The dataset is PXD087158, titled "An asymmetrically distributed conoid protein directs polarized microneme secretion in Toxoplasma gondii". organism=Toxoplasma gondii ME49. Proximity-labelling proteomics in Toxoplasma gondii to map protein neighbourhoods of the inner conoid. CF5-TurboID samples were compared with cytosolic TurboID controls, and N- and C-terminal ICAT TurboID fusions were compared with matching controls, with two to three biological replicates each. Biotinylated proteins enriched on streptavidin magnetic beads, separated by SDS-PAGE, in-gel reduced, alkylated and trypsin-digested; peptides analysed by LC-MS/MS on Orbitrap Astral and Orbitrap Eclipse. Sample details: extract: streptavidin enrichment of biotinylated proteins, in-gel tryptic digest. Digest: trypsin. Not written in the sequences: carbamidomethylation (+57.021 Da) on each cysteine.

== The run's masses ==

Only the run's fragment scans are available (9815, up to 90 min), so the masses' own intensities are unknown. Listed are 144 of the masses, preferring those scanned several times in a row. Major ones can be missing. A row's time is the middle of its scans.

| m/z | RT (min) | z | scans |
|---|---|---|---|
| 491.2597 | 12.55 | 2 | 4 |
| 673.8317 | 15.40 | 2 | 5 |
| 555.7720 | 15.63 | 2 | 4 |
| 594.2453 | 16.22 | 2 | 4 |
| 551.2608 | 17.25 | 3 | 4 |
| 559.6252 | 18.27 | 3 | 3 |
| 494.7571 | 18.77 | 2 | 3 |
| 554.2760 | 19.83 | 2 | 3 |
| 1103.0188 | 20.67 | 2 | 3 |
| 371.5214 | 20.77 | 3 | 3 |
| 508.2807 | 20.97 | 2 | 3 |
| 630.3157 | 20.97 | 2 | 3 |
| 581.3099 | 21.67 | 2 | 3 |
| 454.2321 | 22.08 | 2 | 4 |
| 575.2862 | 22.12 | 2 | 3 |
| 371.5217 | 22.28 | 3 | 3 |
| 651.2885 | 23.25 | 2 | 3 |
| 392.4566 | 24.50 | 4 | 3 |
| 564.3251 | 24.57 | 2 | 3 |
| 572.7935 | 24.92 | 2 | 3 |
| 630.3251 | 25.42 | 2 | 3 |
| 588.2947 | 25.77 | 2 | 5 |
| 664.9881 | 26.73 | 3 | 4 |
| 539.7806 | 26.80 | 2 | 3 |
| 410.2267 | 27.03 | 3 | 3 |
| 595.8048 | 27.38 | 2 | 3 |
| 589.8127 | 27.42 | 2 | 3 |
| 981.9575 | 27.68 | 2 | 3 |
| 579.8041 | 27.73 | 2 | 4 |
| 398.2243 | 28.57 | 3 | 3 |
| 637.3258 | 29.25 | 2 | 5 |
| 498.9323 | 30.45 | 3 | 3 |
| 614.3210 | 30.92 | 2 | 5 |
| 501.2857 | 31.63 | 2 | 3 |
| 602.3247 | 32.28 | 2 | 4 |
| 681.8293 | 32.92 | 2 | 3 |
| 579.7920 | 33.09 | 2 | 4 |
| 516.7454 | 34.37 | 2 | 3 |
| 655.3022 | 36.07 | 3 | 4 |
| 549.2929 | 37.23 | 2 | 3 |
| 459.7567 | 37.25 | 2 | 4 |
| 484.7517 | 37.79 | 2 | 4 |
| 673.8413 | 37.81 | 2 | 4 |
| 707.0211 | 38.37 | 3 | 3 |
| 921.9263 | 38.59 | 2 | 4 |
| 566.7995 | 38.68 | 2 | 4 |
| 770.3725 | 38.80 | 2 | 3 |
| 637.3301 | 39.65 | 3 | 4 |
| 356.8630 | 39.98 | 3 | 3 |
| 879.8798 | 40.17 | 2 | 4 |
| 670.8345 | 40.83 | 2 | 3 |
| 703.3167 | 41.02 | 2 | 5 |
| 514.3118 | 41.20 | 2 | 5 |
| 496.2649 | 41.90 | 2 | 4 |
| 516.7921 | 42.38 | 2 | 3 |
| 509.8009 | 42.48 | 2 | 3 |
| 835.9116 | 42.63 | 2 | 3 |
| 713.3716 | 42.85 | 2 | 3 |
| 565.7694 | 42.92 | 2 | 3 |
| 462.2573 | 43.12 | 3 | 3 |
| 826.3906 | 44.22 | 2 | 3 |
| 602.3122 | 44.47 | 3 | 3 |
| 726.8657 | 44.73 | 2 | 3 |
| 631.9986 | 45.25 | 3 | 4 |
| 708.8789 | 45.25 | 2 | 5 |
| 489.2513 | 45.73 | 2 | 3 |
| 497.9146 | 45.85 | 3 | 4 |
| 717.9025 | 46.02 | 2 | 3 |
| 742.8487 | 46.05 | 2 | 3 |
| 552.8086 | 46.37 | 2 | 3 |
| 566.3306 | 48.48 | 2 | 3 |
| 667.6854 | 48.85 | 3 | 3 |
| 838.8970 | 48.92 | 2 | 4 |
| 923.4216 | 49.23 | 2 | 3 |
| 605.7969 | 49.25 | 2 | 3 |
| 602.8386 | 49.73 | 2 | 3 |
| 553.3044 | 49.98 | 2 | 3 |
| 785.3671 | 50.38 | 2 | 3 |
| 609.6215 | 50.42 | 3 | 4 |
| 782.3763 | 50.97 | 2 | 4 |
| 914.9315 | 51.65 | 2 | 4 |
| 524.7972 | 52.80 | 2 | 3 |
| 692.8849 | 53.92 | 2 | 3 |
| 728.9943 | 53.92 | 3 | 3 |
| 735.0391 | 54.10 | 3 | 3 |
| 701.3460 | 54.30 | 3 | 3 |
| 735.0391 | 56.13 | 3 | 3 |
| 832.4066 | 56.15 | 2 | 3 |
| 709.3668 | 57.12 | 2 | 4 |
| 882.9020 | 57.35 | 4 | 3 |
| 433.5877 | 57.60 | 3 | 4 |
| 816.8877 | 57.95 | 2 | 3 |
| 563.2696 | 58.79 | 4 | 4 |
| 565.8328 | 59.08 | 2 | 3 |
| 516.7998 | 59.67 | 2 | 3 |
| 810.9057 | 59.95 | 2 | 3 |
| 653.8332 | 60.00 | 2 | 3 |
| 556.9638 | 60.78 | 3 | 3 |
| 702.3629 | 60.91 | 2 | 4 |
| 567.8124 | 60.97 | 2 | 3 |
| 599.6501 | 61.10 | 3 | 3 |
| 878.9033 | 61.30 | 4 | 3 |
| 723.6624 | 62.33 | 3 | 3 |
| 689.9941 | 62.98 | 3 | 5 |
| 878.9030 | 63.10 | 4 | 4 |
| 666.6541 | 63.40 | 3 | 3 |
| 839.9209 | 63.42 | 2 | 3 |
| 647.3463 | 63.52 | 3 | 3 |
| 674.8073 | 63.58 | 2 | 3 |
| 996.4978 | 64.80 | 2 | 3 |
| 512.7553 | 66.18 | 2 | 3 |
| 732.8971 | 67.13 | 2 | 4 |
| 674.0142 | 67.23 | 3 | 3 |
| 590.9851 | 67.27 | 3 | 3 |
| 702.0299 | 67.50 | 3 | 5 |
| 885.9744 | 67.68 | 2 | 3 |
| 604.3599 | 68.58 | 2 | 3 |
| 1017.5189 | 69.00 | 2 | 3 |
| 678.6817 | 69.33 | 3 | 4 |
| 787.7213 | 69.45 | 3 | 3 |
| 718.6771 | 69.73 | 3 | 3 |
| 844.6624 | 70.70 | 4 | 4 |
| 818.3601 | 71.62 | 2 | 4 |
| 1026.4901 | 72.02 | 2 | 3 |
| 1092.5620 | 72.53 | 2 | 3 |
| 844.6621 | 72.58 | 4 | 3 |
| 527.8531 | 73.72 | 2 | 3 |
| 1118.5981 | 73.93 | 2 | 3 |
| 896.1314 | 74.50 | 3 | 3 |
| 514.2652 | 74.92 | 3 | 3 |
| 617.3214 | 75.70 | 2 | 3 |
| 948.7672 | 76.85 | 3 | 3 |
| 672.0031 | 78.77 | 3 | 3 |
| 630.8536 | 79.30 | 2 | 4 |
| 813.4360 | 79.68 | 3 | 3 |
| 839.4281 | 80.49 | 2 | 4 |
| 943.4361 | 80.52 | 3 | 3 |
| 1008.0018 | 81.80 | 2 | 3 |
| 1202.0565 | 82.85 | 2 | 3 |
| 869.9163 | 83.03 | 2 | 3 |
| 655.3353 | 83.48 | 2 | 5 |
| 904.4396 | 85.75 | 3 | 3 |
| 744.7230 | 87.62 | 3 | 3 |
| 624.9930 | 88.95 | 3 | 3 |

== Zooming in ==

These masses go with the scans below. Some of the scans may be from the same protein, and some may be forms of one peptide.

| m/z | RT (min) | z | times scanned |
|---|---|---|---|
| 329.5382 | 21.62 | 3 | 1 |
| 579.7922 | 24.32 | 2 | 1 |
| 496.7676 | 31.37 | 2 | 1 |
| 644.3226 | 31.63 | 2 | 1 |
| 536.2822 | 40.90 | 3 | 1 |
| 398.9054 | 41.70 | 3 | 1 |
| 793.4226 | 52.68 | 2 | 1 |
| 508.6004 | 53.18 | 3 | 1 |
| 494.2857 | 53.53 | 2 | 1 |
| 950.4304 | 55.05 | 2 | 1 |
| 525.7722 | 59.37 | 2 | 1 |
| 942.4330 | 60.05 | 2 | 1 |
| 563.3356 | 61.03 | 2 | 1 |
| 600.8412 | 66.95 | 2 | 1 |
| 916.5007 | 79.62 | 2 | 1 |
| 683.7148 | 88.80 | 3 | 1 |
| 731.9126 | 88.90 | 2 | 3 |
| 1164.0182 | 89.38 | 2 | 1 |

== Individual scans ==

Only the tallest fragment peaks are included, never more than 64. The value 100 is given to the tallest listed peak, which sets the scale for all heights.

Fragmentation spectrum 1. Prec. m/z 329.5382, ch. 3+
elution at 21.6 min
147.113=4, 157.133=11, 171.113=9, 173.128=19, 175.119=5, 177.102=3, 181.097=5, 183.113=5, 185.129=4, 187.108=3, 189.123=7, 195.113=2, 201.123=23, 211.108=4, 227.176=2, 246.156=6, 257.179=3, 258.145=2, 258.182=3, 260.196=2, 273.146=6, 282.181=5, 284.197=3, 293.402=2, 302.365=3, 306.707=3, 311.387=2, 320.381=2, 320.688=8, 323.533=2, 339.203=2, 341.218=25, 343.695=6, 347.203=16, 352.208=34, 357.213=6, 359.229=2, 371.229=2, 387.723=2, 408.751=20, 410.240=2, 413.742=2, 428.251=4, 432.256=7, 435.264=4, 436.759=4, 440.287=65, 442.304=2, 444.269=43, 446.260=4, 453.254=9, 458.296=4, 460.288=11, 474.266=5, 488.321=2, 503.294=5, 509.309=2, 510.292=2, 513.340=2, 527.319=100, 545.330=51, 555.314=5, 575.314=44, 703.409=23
Assignment: VAIKDITAR - very strong
From: Enolase 2 (ENO2, Q9BPL7)
Explained peaks: 157.133 = int. AI-CO | 171.113 = b2 | 175.119 = y1 | 185.129 = int. AI | 246.156 = y2 | 284.197 = b3 | 323.533 = p-H2O^3+ | 343.695 = y6-NH3^2+ | 347.203 = y3 | 352.208 = y6^2+ | 357.213 = int. IKD | 371.229 = b7^2+ | 408.751 = y7^2+ | 428.251 = int. AIKD | 435.264 = y8-H2O^2+ | 444.269 = y8^2+ | 460.288 = y4 | 509.309 = b5-H2O | 510.292 = b5-NH3 | 527.319 = b5 | 575.314 = y5 | 703.409 = y6

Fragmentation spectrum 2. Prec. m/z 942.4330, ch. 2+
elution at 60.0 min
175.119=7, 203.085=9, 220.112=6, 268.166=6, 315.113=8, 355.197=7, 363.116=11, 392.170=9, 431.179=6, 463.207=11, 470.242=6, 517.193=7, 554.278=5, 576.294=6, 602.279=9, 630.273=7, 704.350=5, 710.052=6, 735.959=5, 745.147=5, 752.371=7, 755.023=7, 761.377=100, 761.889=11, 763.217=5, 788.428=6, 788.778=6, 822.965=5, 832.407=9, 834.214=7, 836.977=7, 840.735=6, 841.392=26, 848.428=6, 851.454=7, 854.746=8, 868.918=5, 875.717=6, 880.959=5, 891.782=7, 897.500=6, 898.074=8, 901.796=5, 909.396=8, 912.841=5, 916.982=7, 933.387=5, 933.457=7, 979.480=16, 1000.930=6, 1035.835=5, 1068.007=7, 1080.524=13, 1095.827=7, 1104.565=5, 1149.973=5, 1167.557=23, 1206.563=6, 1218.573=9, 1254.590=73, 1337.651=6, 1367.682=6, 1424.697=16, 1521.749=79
Assignment: AMCPGISSTFQQLAGCR - very strong
From: Pyrophosphate--fructose 6-phosphate 1-phosphotransferase (PFKII, A0A125YKV6)
Explained peaks: 175.119 = y1 | 203.085 = b2 | 268.166 = int. PGI | 315.113 = int. CPG | 355.197 = int. PGIS | 363.116 = b3 | 392.170 = y3 | 463.207 = y4 | 517.193 = b5 | 576.294 = y5 | 602.279 = a6 | 630.273 = b6 | 704.350 = y6 | 752.371 = y14-H2O^2+ | 761.377 = y14^2+ | 832.407 = y7 | 841.392 = y15^2+ | 979.480 = y8 | 1080.524 = y9 | 1167.557 = y10 | 1254.590 = y11 | 1367.682 = y12 | 1424.697 = y13 | 1521.749 = y14

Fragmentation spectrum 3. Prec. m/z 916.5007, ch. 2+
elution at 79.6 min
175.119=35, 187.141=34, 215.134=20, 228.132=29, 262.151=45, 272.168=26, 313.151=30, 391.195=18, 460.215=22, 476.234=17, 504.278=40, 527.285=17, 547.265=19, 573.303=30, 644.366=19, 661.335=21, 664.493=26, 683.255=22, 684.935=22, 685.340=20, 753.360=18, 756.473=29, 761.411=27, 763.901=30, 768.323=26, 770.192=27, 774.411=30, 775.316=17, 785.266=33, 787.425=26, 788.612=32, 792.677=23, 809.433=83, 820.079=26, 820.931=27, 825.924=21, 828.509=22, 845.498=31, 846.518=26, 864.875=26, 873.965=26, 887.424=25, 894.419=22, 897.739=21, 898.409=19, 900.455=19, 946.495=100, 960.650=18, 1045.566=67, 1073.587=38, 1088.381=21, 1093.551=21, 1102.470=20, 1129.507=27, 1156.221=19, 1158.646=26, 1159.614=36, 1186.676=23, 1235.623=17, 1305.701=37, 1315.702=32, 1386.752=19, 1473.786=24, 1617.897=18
Assignment: TIPAGSFLVTAINIGDSR - very strong
From: protein-serine/threonine phosphatase (TGME49_270320, A0A125YZH2)
Explained peaks: 175.119 = y1 | 262.151 = y2 | 313.151 = int. PAGS | 527.285 = b6 | 573.303 = int. PAGSFL | 774.411 = y7 | 809.433 = y16^2+ | 946.495 = y9 | 1045.566 = y10 | 1158.646 = y11

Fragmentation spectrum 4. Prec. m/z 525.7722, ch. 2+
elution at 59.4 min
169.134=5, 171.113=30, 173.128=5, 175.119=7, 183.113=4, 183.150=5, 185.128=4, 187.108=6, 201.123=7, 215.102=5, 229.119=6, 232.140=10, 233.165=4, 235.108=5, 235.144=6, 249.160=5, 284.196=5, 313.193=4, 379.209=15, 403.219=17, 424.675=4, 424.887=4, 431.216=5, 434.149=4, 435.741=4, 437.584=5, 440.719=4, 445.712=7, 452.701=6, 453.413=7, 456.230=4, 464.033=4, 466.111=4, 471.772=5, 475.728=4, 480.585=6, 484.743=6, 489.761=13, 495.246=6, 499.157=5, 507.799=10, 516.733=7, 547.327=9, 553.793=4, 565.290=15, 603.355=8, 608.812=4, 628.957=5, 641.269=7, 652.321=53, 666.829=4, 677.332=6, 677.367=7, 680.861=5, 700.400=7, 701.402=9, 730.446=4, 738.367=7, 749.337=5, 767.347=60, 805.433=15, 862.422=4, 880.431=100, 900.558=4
Assignment: AVLDSWFGR - very strong
From: Eukaryotic translation initiation factor, putative (TGME49_257350, A0A125YZL1)
Explained peaks: 171.113 = b2 | 175.119 = y1 | 201.123 = int. LD-CO | 229.119 = int. LD | 232.140 = y2 | 284.196 = b3 | 379.209 = y3 | 440.719 = y7^2+ | 565.290 = y4 | 652.321 = y5 | 749.337 = y6-H2O | 767.347 = y6 | 862.422 = y7-H2O | 880.431 = y7

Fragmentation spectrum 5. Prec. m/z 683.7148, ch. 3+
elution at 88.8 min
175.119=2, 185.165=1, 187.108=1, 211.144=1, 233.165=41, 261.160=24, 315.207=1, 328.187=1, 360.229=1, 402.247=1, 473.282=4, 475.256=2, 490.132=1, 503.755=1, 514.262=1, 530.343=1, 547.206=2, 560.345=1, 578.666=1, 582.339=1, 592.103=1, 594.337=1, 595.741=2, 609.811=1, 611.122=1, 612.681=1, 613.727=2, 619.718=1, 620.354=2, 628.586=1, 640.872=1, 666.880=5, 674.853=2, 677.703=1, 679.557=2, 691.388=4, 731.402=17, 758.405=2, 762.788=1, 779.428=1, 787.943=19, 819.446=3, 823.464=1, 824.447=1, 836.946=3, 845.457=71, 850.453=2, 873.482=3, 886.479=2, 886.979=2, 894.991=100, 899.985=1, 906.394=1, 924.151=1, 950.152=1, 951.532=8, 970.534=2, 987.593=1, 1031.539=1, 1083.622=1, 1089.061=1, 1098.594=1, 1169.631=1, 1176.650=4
Assignment: FLVDIERPLFQAFAQVR - very strong
From: Pyrophosphate--fructose 6-phosphate 1-phosphotransferase (PFKII, A0A125YKV6)
Explained peaks: 175.119 = y1 | 211.144 = int. PL | 233.165 = a2 | 261.160 = b2 | 328.187 = int. LVD | 360.229 = b3 | 402.247 = y3 | 473.282 = y4 | 475.256 = b4 | 514.262 = int. DIER | 620.354 = y5 | 666.880 = y11^2+ | 691.388 = y6 | 731.402 = y12^2+ | 779.428 = y13-NH3^2+ | 787.943 = y13^2+ | 819.446 = y7 | 824.447 = b14^2+ | 836.946 = y14-NH3^2+ | 845.457 = y14^2+ | 873.482 = b7 | 886.479 = y15-NH3^2+ | 886.979 = y15-NH3^2+ iso1 | 894.991 = y15^2+ | 951.532 = y16^2+ | 970.534 = b8 | 1083.622 = b9 | 1176.650 = y10

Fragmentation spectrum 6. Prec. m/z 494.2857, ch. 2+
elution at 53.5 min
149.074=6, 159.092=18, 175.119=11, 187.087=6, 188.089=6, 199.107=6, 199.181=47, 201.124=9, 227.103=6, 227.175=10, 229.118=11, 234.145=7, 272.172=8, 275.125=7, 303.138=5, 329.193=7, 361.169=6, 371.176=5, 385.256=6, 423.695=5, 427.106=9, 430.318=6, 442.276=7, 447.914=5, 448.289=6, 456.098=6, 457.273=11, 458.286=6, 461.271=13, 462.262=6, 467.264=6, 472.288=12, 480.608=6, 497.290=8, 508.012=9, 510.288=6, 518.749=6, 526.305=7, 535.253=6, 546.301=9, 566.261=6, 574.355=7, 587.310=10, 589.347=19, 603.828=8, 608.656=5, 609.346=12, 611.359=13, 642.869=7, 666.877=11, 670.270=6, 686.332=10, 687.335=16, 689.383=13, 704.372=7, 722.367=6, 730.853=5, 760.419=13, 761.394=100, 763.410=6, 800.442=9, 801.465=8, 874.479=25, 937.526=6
Assignment: ILGDFLGPR - very strong
From: Phosphatidylinositol-specific phospholipase C X domain-containing protein (TGME49_315080, S8GBS0)
Explained peaks: 175.119 = y1 | 199.181 = a2 | 227.175 = b2 | 272.172 = y2 | 329.193 = y3 | 442.276 = y4 | 589.347 = y5 | 704.372 = y6 | 761.394 = y7 | 874.479 = y8

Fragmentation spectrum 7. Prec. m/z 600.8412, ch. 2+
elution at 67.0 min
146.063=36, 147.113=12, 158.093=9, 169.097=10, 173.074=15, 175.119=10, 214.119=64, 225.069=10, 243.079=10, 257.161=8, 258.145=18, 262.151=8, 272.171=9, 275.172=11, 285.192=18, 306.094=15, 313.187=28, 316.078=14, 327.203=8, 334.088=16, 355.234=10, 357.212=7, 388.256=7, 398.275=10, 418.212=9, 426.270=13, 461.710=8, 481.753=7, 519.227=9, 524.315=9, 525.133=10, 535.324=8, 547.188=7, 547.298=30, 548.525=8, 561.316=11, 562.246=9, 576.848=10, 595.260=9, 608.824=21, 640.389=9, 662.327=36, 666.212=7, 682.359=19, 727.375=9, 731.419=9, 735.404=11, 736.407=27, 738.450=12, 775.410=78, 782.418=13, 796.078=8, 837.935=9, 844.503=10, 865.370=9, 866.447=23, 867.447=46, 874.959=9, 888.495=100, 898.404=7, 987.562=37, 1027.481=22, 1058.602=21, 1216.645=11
Assignment: AAAVLLDWVSR - very strong
From: Uncharacterized protein (TGME49_214600, S8G4F0)
Explained peaks: 158.093 = y1-NH3 | 175.119 = y1 | 214.119 = b3 | 262.151 = y2 | 285.192 = a4 | 313.187 = b4 | 355.234 = int. AAVL | 398.275 = a5 | 426.270 = b5 | 547.298 = y4 | 662.327 = y5 | 775.410 = y6 | 888.495 = y7 | 987.562 = y8 | 1058.602 = y9

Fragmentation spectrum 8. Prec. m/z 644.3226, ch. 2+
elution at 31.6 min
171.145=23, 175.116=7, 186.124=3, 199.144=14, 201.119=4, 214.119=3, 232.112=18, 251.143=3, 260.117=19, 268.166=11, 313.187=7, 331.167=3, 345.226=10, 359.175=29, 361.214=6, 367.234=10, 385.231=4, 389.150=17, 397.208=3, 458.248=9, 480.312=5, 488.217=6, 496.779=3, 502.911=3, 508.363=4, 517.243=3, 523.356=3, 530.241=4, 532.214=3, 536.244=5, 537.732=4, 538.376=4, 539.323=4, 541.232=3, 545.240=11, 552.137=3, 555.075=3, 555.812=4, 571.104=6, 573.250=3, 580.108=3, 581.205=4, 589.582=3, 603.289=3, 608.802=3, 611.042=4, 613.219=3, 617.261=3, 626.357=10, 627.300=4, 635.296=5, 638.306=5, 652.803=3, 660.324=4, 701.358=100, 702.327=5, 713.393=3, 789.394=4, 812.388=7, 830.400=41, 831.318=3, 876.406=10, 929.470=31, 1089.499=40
Assignment: VVCVEPSGDLGR - very strong
From: Pyrophosphate--fructose 6-phosphate 1-phosphotransferase (PFKII, A0A125YKV6)
Explained peaks: 199.144 = b2 | 345.226 = y3 | 359.175 = b3 | 389.150 = int. CVE | 458.248 = b4 | 488.217 = int. VCVE | 536.244 = y10-H2O^2+ | 701.358 = y7 | 812.388 = y8-H2O | 830.400 = y8 | 929.470 = y9 | 1089.499 = y10

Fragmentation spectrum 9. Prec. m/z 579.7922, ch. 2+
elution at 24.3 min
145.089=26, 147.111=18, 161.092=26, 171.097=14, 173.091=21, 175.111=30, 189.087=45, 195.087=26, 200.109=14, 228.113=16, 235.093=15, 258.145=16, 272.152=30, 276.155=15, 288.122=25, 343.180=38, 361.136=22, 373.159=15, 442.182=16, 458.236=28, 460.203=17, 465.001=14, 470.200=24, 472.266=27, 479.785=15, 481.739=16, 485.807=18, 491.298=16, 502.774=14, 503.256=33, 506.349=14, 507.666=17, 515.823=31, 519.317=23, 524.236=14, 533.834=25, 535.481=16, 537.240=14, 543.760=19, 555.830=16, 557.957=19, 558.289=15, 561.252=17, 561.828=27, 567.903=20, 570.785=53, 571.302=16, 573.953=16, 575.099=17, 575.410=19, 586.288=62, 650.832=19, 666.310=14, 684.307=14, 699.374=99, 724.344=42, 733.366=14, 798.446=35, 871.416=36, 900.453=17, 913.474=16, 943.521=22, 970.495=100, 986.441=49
Assignment: STGDVIQDAPR - very strong
From: Sec7 domain-containing protein (TGME49_266830, S8EVZ6)
Explained peaks: 161.092 = a2 | 189.087 = b2 | 361.136 = b4 | 458.236 = y4 | 460.203 = b5 | 570.785 = p-H2O^2+ | 586.288 = y5 | 699.374 = y6 | 798.446 = y7 | 913.474 = y8 | 970.495 = y9

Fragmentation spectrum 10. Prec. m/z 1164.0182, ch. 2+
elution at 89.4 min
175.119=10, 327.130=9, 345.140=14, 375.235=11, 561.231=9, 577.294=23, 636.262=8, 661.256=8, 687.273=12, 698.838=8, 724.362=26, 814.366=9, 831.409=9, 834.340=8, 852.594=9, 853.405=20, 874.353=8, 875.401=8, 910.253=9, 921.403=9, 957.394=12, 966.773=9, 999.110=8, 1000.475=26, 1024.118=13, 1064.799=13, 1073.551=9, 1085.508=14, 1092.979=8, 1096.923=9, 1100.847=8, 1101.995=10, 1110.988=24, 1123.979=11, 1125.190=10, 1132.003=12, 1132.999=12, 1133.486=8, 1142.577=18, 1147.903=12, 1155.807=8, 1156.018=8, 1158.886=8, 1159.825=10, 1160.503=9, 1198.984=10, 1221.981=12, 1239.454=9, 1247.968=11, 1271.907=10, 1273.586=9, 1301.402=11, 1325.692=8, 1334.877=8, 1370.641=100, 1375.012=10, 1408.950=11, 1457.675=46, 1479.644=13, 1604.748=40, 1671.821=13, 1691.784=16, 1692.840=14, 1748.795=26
Assignment: DAGTFSGSFSPLCFEFSDSLR - very strong
From: Pyrophosphate--fructose 6-phosphate 1-phosphotransferase (PFKII, A0A125YKV6)
Explained peaks: 175.119 = y1 | 327.130 = b4-H2O | 345.140 = b4 | 375.235 = y3 | 561.231 = b6-H2O | 577.294 = y5 | 636.262 = b7 | 724.362 = y6 | 853.405 = y7 | 957.394 = b10 | 1000.475 = y8 | 1160.503 = y9 | 1273.586 = y10 | 1370.641 = y11 | 1457.675 = y12 | 1604.748 = y13 | 1691.784 = y14 | 1748.795 = y15

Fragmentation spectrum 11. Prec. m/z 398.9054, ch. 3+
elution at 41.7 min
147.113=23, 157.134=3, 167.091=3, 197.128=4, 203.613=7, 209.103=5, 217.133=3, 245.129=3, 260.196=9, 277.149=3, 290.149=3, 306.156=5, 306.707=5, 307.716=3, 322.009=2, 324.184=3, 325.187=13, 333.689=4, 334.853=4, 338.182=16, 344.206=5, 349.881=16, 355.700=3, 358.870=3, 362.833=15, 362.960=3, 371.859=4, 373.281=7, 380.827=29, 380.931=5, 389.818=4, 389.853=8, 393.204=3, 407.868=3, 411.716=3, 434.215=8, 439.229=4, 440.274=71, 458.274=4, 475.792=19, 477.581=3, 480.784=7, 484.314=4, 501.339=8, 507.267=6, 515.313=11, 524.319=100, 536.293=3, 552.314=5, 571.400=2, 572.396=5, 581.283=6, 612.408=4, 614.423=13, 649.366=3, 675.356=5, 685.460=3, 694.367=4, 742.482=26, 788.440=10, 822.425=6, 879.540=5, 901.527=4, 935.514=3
Assignment: FPAHGALQLLK - very strong
From: Pyrophosphate--fructose 6-phosphate 1-phosphotransferase (PFKII, A0A125YKV6)
Explained peaks: 147.113 = y1 | 209.103 = int. AH | 217.133 = a2 | 245.129 = b2 | 260.196 = y2 | 306.156 = int. PAH | 307.716 = y5^2+ | 349.881 = y10^3+ | 373.281 = y3 | 411.716 = b8^2+ | 434.215 = int. PAHGA | 440.274 = y8^2+ | 475.792 = y9^2+ | 484.314 = y4-NH3 | 501.339 = y4 | 524.319 = y10^2+ | 581.283 = b6 | 614.423 = y5 | 685.460 = y6 | 694.367 = b7 | 742.482 = y7 | 822.425 = b8 | 879.540 = y8 | 935.514 = b9

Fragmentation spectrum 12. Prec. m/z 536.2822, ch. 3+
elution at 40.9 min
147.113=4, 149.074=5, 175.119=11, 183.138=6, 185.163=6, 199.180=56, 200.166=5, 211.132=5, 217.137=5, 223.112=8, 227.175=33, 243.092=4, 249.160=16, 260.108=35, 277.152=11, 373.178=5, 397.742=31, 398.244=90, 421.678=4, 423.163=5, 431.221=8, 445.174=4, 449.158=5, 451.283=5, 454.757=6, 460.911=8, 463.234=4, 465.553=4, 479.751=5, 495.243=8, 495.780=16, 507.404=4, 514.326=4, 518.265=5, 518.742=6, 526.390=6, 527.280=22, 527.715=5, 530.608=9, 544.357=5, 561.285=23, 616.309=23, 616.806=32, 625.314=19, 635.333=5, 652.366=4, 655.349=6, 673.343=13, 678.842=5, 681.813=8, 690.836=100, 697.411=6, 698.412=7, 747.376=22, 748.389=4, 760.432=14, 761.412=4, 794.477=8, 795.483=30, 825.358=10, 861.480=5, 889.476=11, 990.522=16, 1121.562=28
Assignment: LLMQMTESELQKR - very strong
From: Pyrophosphate--fructose 6-phosphate 1-phosphotransferase (PFKII, A0A125YKV6)
Explained peaks: 175.119 = y1 | 199.180 = a2 | 227.175 = b2 | 260.108 = int. MQ | 530.608 = p-NH3^3+ | 544.357 = y4 | 561.285 = y9^2+ | 616.309 = y10-H2O^2+ | 616.806 = y10-NH3^2+ | 625.314 = y10^2+ | 690.836 = y11^2+ | 747.376 = y12^2+ | 760.432 = y6 | 889.476 = y7 | 990.522 = y8 | 1121.562 = y9

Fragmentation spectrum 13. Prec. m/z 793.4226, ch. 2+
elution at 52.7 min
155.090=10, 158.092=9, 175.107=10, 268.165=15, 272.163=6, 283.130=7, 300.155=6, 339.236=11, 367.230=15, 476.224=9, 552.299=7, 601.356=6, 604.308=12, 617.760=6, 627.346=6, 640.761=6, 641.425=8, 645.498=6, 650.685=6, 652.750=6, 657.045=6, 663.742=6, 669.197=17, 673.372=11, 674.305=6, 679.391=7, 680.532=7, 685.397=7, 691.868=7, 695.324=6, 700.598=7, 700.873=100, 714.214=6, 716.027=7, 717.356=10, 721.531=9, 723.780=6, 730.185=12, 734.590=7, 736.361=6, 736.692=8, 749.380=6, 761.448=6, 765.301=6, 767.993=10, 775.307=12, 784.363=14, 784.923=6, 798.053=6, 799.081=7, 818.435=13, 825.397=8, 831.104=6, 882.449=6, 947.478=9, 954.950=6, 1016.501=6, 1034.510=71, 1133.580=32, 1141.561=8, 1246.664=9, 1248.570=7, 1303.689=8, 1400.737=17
Assignment: VDTLSQVPHGIYTR - very weak
From: Uncharacterized protein (TGME49_210210, S8G8U3), if the peptide is right
Explained peaks: 158.092 = y1-NH3 | 627.346 = y11-NH3^2+ | 1016.501 = b10-H2O | 1034.510 = b10
Probably mixed in: NAPGLVSETLQEATR, charge 2, m/z 793.41; its peaks: 604.308 = y5 | 818.435 = y7 | 947.478 = y8 | 1133.580 = y10 | 1246.664 = y11 | 1303.689 = y12 | 1400.737 = y13

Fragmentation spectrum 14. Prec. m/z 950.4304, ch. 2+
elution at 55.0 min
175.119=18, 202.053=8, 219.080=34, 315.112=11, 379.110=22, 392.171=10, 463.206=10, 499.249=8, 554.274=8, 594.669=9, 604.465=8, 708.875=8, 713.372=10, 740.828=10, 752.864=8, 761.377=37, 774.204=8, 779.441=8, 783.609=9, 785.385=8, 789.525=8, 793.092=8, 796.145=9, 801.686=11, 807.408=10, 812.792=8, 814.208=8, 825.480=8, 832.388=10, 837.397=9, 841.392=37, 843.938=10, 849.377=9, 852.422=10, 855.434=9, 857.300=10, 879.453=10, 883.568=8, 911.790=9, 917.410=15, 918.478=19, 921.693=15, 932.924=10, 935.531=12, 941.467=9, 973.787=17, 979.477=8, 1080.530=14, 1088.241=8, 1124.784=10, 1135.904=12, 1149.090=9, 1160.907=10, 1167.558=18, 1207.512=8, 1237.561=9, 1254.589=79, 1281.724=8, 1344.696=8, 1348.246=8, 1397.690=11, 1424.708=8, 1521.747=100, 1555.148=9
Relative to scan 2, the neutral mass is about 15.99 Da heavier. Recurring here: scan 2's y4, y8, y9, y10, y11, y14, y14^2+ and y15^2+. Moved by the same mass: scan 2's b2 to 219.080, b3 to 379.110.
Assignment: AM[+15.9949]CPGISSTFQQLAGCR - very strong
From: Pyrophosphate--fructose 6-phosphate 1-phosphotransferase (PFKII, A0A125YKV6)
Explained peaks: 175.119 = y1 | 219.080 = b2 | 315.112 = b3-CH4SO | 379.110 = b3 | 392.171 = y3 | 463.206 = y4 | 752.864 = y14-NH3^2+ | 761.377 = y14^2+ | 832.388 = y15-H2O^2+ | 841.392 = y15^2+ | 979.477 = y8 | 1080.530 = y9 | 1167.558 = y10 | 1237.561 = y11-NH3 | 1254.589 = y11 | 1521.747 = y14

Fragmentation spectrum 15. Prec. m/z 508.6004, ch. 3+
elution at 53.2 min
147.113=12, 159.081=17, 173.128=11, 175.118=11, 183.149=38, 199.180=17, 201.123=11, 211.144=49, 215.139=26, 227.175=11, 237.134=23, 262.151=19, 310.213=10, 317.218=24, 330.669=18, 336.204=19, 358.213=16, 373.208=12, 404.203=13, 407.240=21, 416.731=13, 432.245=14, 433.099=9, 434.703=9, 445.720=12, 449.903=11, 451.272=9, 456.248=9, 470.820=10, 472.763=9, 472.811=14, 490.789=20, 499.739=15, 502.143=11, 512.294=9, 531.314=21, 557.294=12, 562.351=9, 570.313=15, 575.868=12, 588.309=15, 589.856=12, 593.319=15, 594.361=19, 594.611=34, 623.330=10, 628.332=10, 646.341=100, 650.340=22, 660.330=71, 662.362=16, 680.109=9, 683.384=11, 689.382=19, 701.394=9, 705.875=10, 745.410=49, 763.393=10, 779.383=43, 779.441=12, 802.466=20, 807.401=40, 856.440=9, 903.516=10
Assignment: VHVAWGEVDVDGLK - very strong
From: Flap endonuclease 1 (TGME49_251620, A0A125YP07)
Explained peaks: 147.113 = y1 | 237.134 = b2 | 317.218 = y3 | 336.204 = b3 | 373.208 = y7^2+ | 407.240 = b4 | 432.245 = y4 | 531.314 = y5 | 593.319 = b5 | 628.332 = y6-H2O | 646.341 = y6 | 650.340 = b6 | 745.410 = y7 | 779.383 = b7 | 856.440 = y8-H2O

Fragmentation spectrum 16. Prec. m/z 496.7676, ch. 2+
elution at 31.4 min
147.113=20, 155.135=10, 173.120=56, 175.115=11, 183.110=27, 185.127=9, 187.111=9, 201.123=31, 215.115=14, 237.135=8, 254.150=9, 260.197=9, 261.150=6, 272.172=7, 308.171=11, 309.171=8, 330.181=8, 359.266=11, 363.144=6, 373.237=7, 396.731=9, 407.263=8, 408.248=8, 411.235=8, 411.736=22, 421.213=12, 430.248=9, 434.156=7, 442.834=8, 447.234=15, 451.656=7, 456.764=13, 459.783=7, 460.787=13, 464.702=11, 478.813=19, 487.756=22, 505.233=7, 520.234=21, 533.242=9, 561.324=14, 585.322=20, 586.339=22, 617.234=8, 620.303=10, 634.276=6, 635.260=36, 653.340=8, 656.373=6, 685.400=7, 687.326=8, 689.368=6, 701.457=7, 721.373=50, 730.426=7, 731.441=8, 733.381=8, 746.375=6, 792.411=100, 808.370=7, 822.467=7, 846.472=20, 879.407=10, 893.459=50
Assignment: VTACMAVLK - very strong
From: Pyrophosphate--fructose 6-phosphate 1-phosphotransferase (PFKII, A0A125YKV6)
Explained peaks: 147.113 = y1 | 201.123 = b2 | 254.150 = b3-H2O | 260.197 = y2 | 359.266 = y3 | 434.156 = int. ACMA | 447.234 = y8^2+ | 721.373 = y6 | 792.411 = y7 | 893.459 = y8

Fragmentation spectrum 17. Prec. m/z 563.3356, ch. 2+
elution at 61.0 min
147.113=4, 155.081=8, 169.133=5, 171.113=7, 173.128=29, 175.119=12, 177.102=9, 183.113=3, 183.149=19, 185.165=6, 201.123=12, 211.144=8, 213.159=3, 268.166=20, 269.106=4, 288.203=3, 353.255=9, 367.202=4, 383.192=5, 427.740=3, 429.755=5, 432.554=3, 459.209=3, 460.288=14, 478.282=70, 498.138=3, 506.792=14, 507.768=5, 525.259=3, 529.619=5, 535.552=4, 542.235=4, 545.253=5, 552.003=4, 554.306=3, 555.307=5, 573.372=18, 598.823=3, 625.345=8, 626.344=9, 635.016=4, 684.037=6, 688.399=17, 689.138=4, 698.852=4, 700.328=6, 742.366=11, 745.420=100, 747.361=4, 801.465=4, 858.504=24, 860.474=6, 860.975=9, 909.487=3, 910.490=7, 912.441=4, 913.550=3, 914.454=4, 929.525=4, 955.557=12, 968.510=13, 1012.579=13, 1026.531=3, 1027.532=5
Assignment: LGPLGDLATLR - very strong
From: Sec7 domain-containing protein (TGME49_266830, S8EVZ6)
Explained peaks: 155.081 = int. GP | 171.113 = b2 | 175.119 = y1 | 183.149 = int. PL-CO | 211.144 = int. PL | 268.166 = b3 | 288.203 = y2 | 383.192 = int. PLGD | 429.755 = y8^2+ | 460.288 = y4 | 478.282 = y9^2+ | 506.792 = y10^2+ | 573.372 = y5 | 688.399 = y6 | 745.420 = y7 | 858.504 = y8 | 955.557 = y9 | 1012.579 = y10

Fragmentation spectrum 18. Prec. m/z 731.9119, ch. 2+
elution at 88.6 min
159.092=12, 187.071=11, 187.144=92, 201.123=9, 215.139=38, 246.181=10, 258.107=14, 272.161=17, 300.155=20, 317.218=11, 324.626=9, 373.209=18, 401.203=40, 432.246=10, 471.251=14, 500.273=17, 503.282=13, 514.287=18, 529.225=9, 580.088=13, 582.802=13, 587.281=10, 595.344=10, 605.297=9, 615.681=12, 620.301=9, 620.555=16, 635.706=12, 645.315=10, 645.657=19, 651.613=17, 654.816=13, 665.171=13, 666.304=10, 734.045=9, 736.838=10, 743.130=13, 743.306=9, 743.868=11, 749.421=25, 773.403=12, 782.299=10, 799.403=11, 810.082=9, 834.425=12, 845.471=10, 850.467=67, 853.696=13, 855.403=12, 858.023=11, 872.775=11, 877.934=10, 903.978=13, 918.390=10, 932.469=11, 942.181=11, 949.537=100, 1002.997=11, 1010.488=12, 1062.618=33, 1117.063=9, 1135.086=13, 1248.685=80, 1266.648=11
Assignment: TLGEIVTFVADAVK - very strong
From: Pyrophosphate--fructose 6-phosphate 1-phosphotransferase (PFKII, A0A125YKV6)
Explained peaks: 187.071 = int. GE | 187.144 = a2 | 201.123 = int. VT | 215.139 = b2 | 246.181 = y2 | 258.107 = int. ADA | 272.161 = b3 | 300.155 = int. LGE | 317.218 = y3 | 373.209 = a4 | 401.203 = b4 | 432.246 = y4 | 503.282 = y5 | 514.287 = b5 | 595.344 = b6-H2O | 749.421 = y7 | 850.467 = y8 | 949.537 = y9 | 1062.618 = y10 | 1248.685 = y12

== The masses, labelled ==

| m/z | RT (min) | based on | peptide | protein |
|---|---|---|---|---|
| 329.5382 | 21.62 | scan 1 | VAIKDITAR | ENO2 |
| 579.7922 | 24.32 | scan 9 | STGDVIQDAPR | Sec7 domain-containing protein (S8EVZ6) |
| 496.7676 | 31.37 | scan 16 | VTACMAVLK | PFKII |
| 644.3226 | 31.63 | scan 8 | VVCVEPSGDLGR | PFKII |
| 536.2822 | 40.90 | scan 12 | LLMQMTESELQKR | PFKII |
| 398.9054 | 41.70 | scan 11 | FPAHGALQLLK | PFKII |
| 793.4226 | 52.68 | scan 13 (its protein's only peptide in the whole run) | VDTLSQVPHGIYTR (only a guess) | Uncharacterized protein (S8G8U3), if the peptide is right (rests on one peptide) |
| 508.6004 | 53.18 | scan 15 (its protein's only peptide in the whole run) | VHVAWGEVDVDGLK | Flap endonuclease 1 (A0A125YP07) (rests on one peptide) |
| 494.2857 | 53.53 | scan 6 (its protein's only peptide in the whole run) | ILGDFLGPR | Phosphatidylinositol-specific phospholipase C X domain-containing protein (S8GBS0) (rests on one peptide) |
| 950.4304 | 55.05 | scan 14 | AM[+15.9949]CPGISSTFQQLAGCR | PFKII |
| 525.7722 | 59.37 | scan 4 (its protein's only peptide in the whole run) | AVLDSWFGR | Eukaryotic translation initiation factor, putative (A0A125YZL1) (rests on one peptide) |
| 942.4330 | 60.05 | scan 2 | AMCPGISSTFQQLAGCR | PFKII |
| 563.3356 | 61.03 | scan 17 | LGPLGDLATLR | Sec7 domain-containing protein (S8EVZ6) |
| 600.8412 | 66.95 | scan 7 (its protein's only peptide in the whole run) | AAAVLLDWVSR | Uncharacterized protein (S8G4F0) (rests on one peptide) |
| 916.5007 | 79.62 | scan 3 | TIPAGSFLVTAINIGDSR | protein-serine/threonine phosphatase (A0A125YZH2) |
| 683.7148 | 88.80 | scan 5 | FLVDIERPLFQAFAQVR | PFKII |
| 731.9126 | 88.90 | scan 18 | TLGEIVTFVADAVK | PFKII |
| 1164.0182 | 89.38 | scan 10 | DAGTFSGSFSPLCFEFSDSLR | PFKII |

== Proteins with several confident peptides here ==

- Scans 2, 5, 8, 10, 11, 12, 14, 16 and 18: 8 peptides of Pyrophosphate--fructose 6-phosphate 1-phosphotransferase (PFKII, A0A125YKV6). These scans cover residues 439-451, 496-504, 543-559, 798-820, 836-852, 915-928 and 1045-1065 of its 1225 residues.
- Scans 9 and 17: 2 peptides of Sec7 domain-containing protein (TGME49_266830, S8EVZ6). These scans cover residues 2355-2365 and 2991-3001 of its 3987 residues.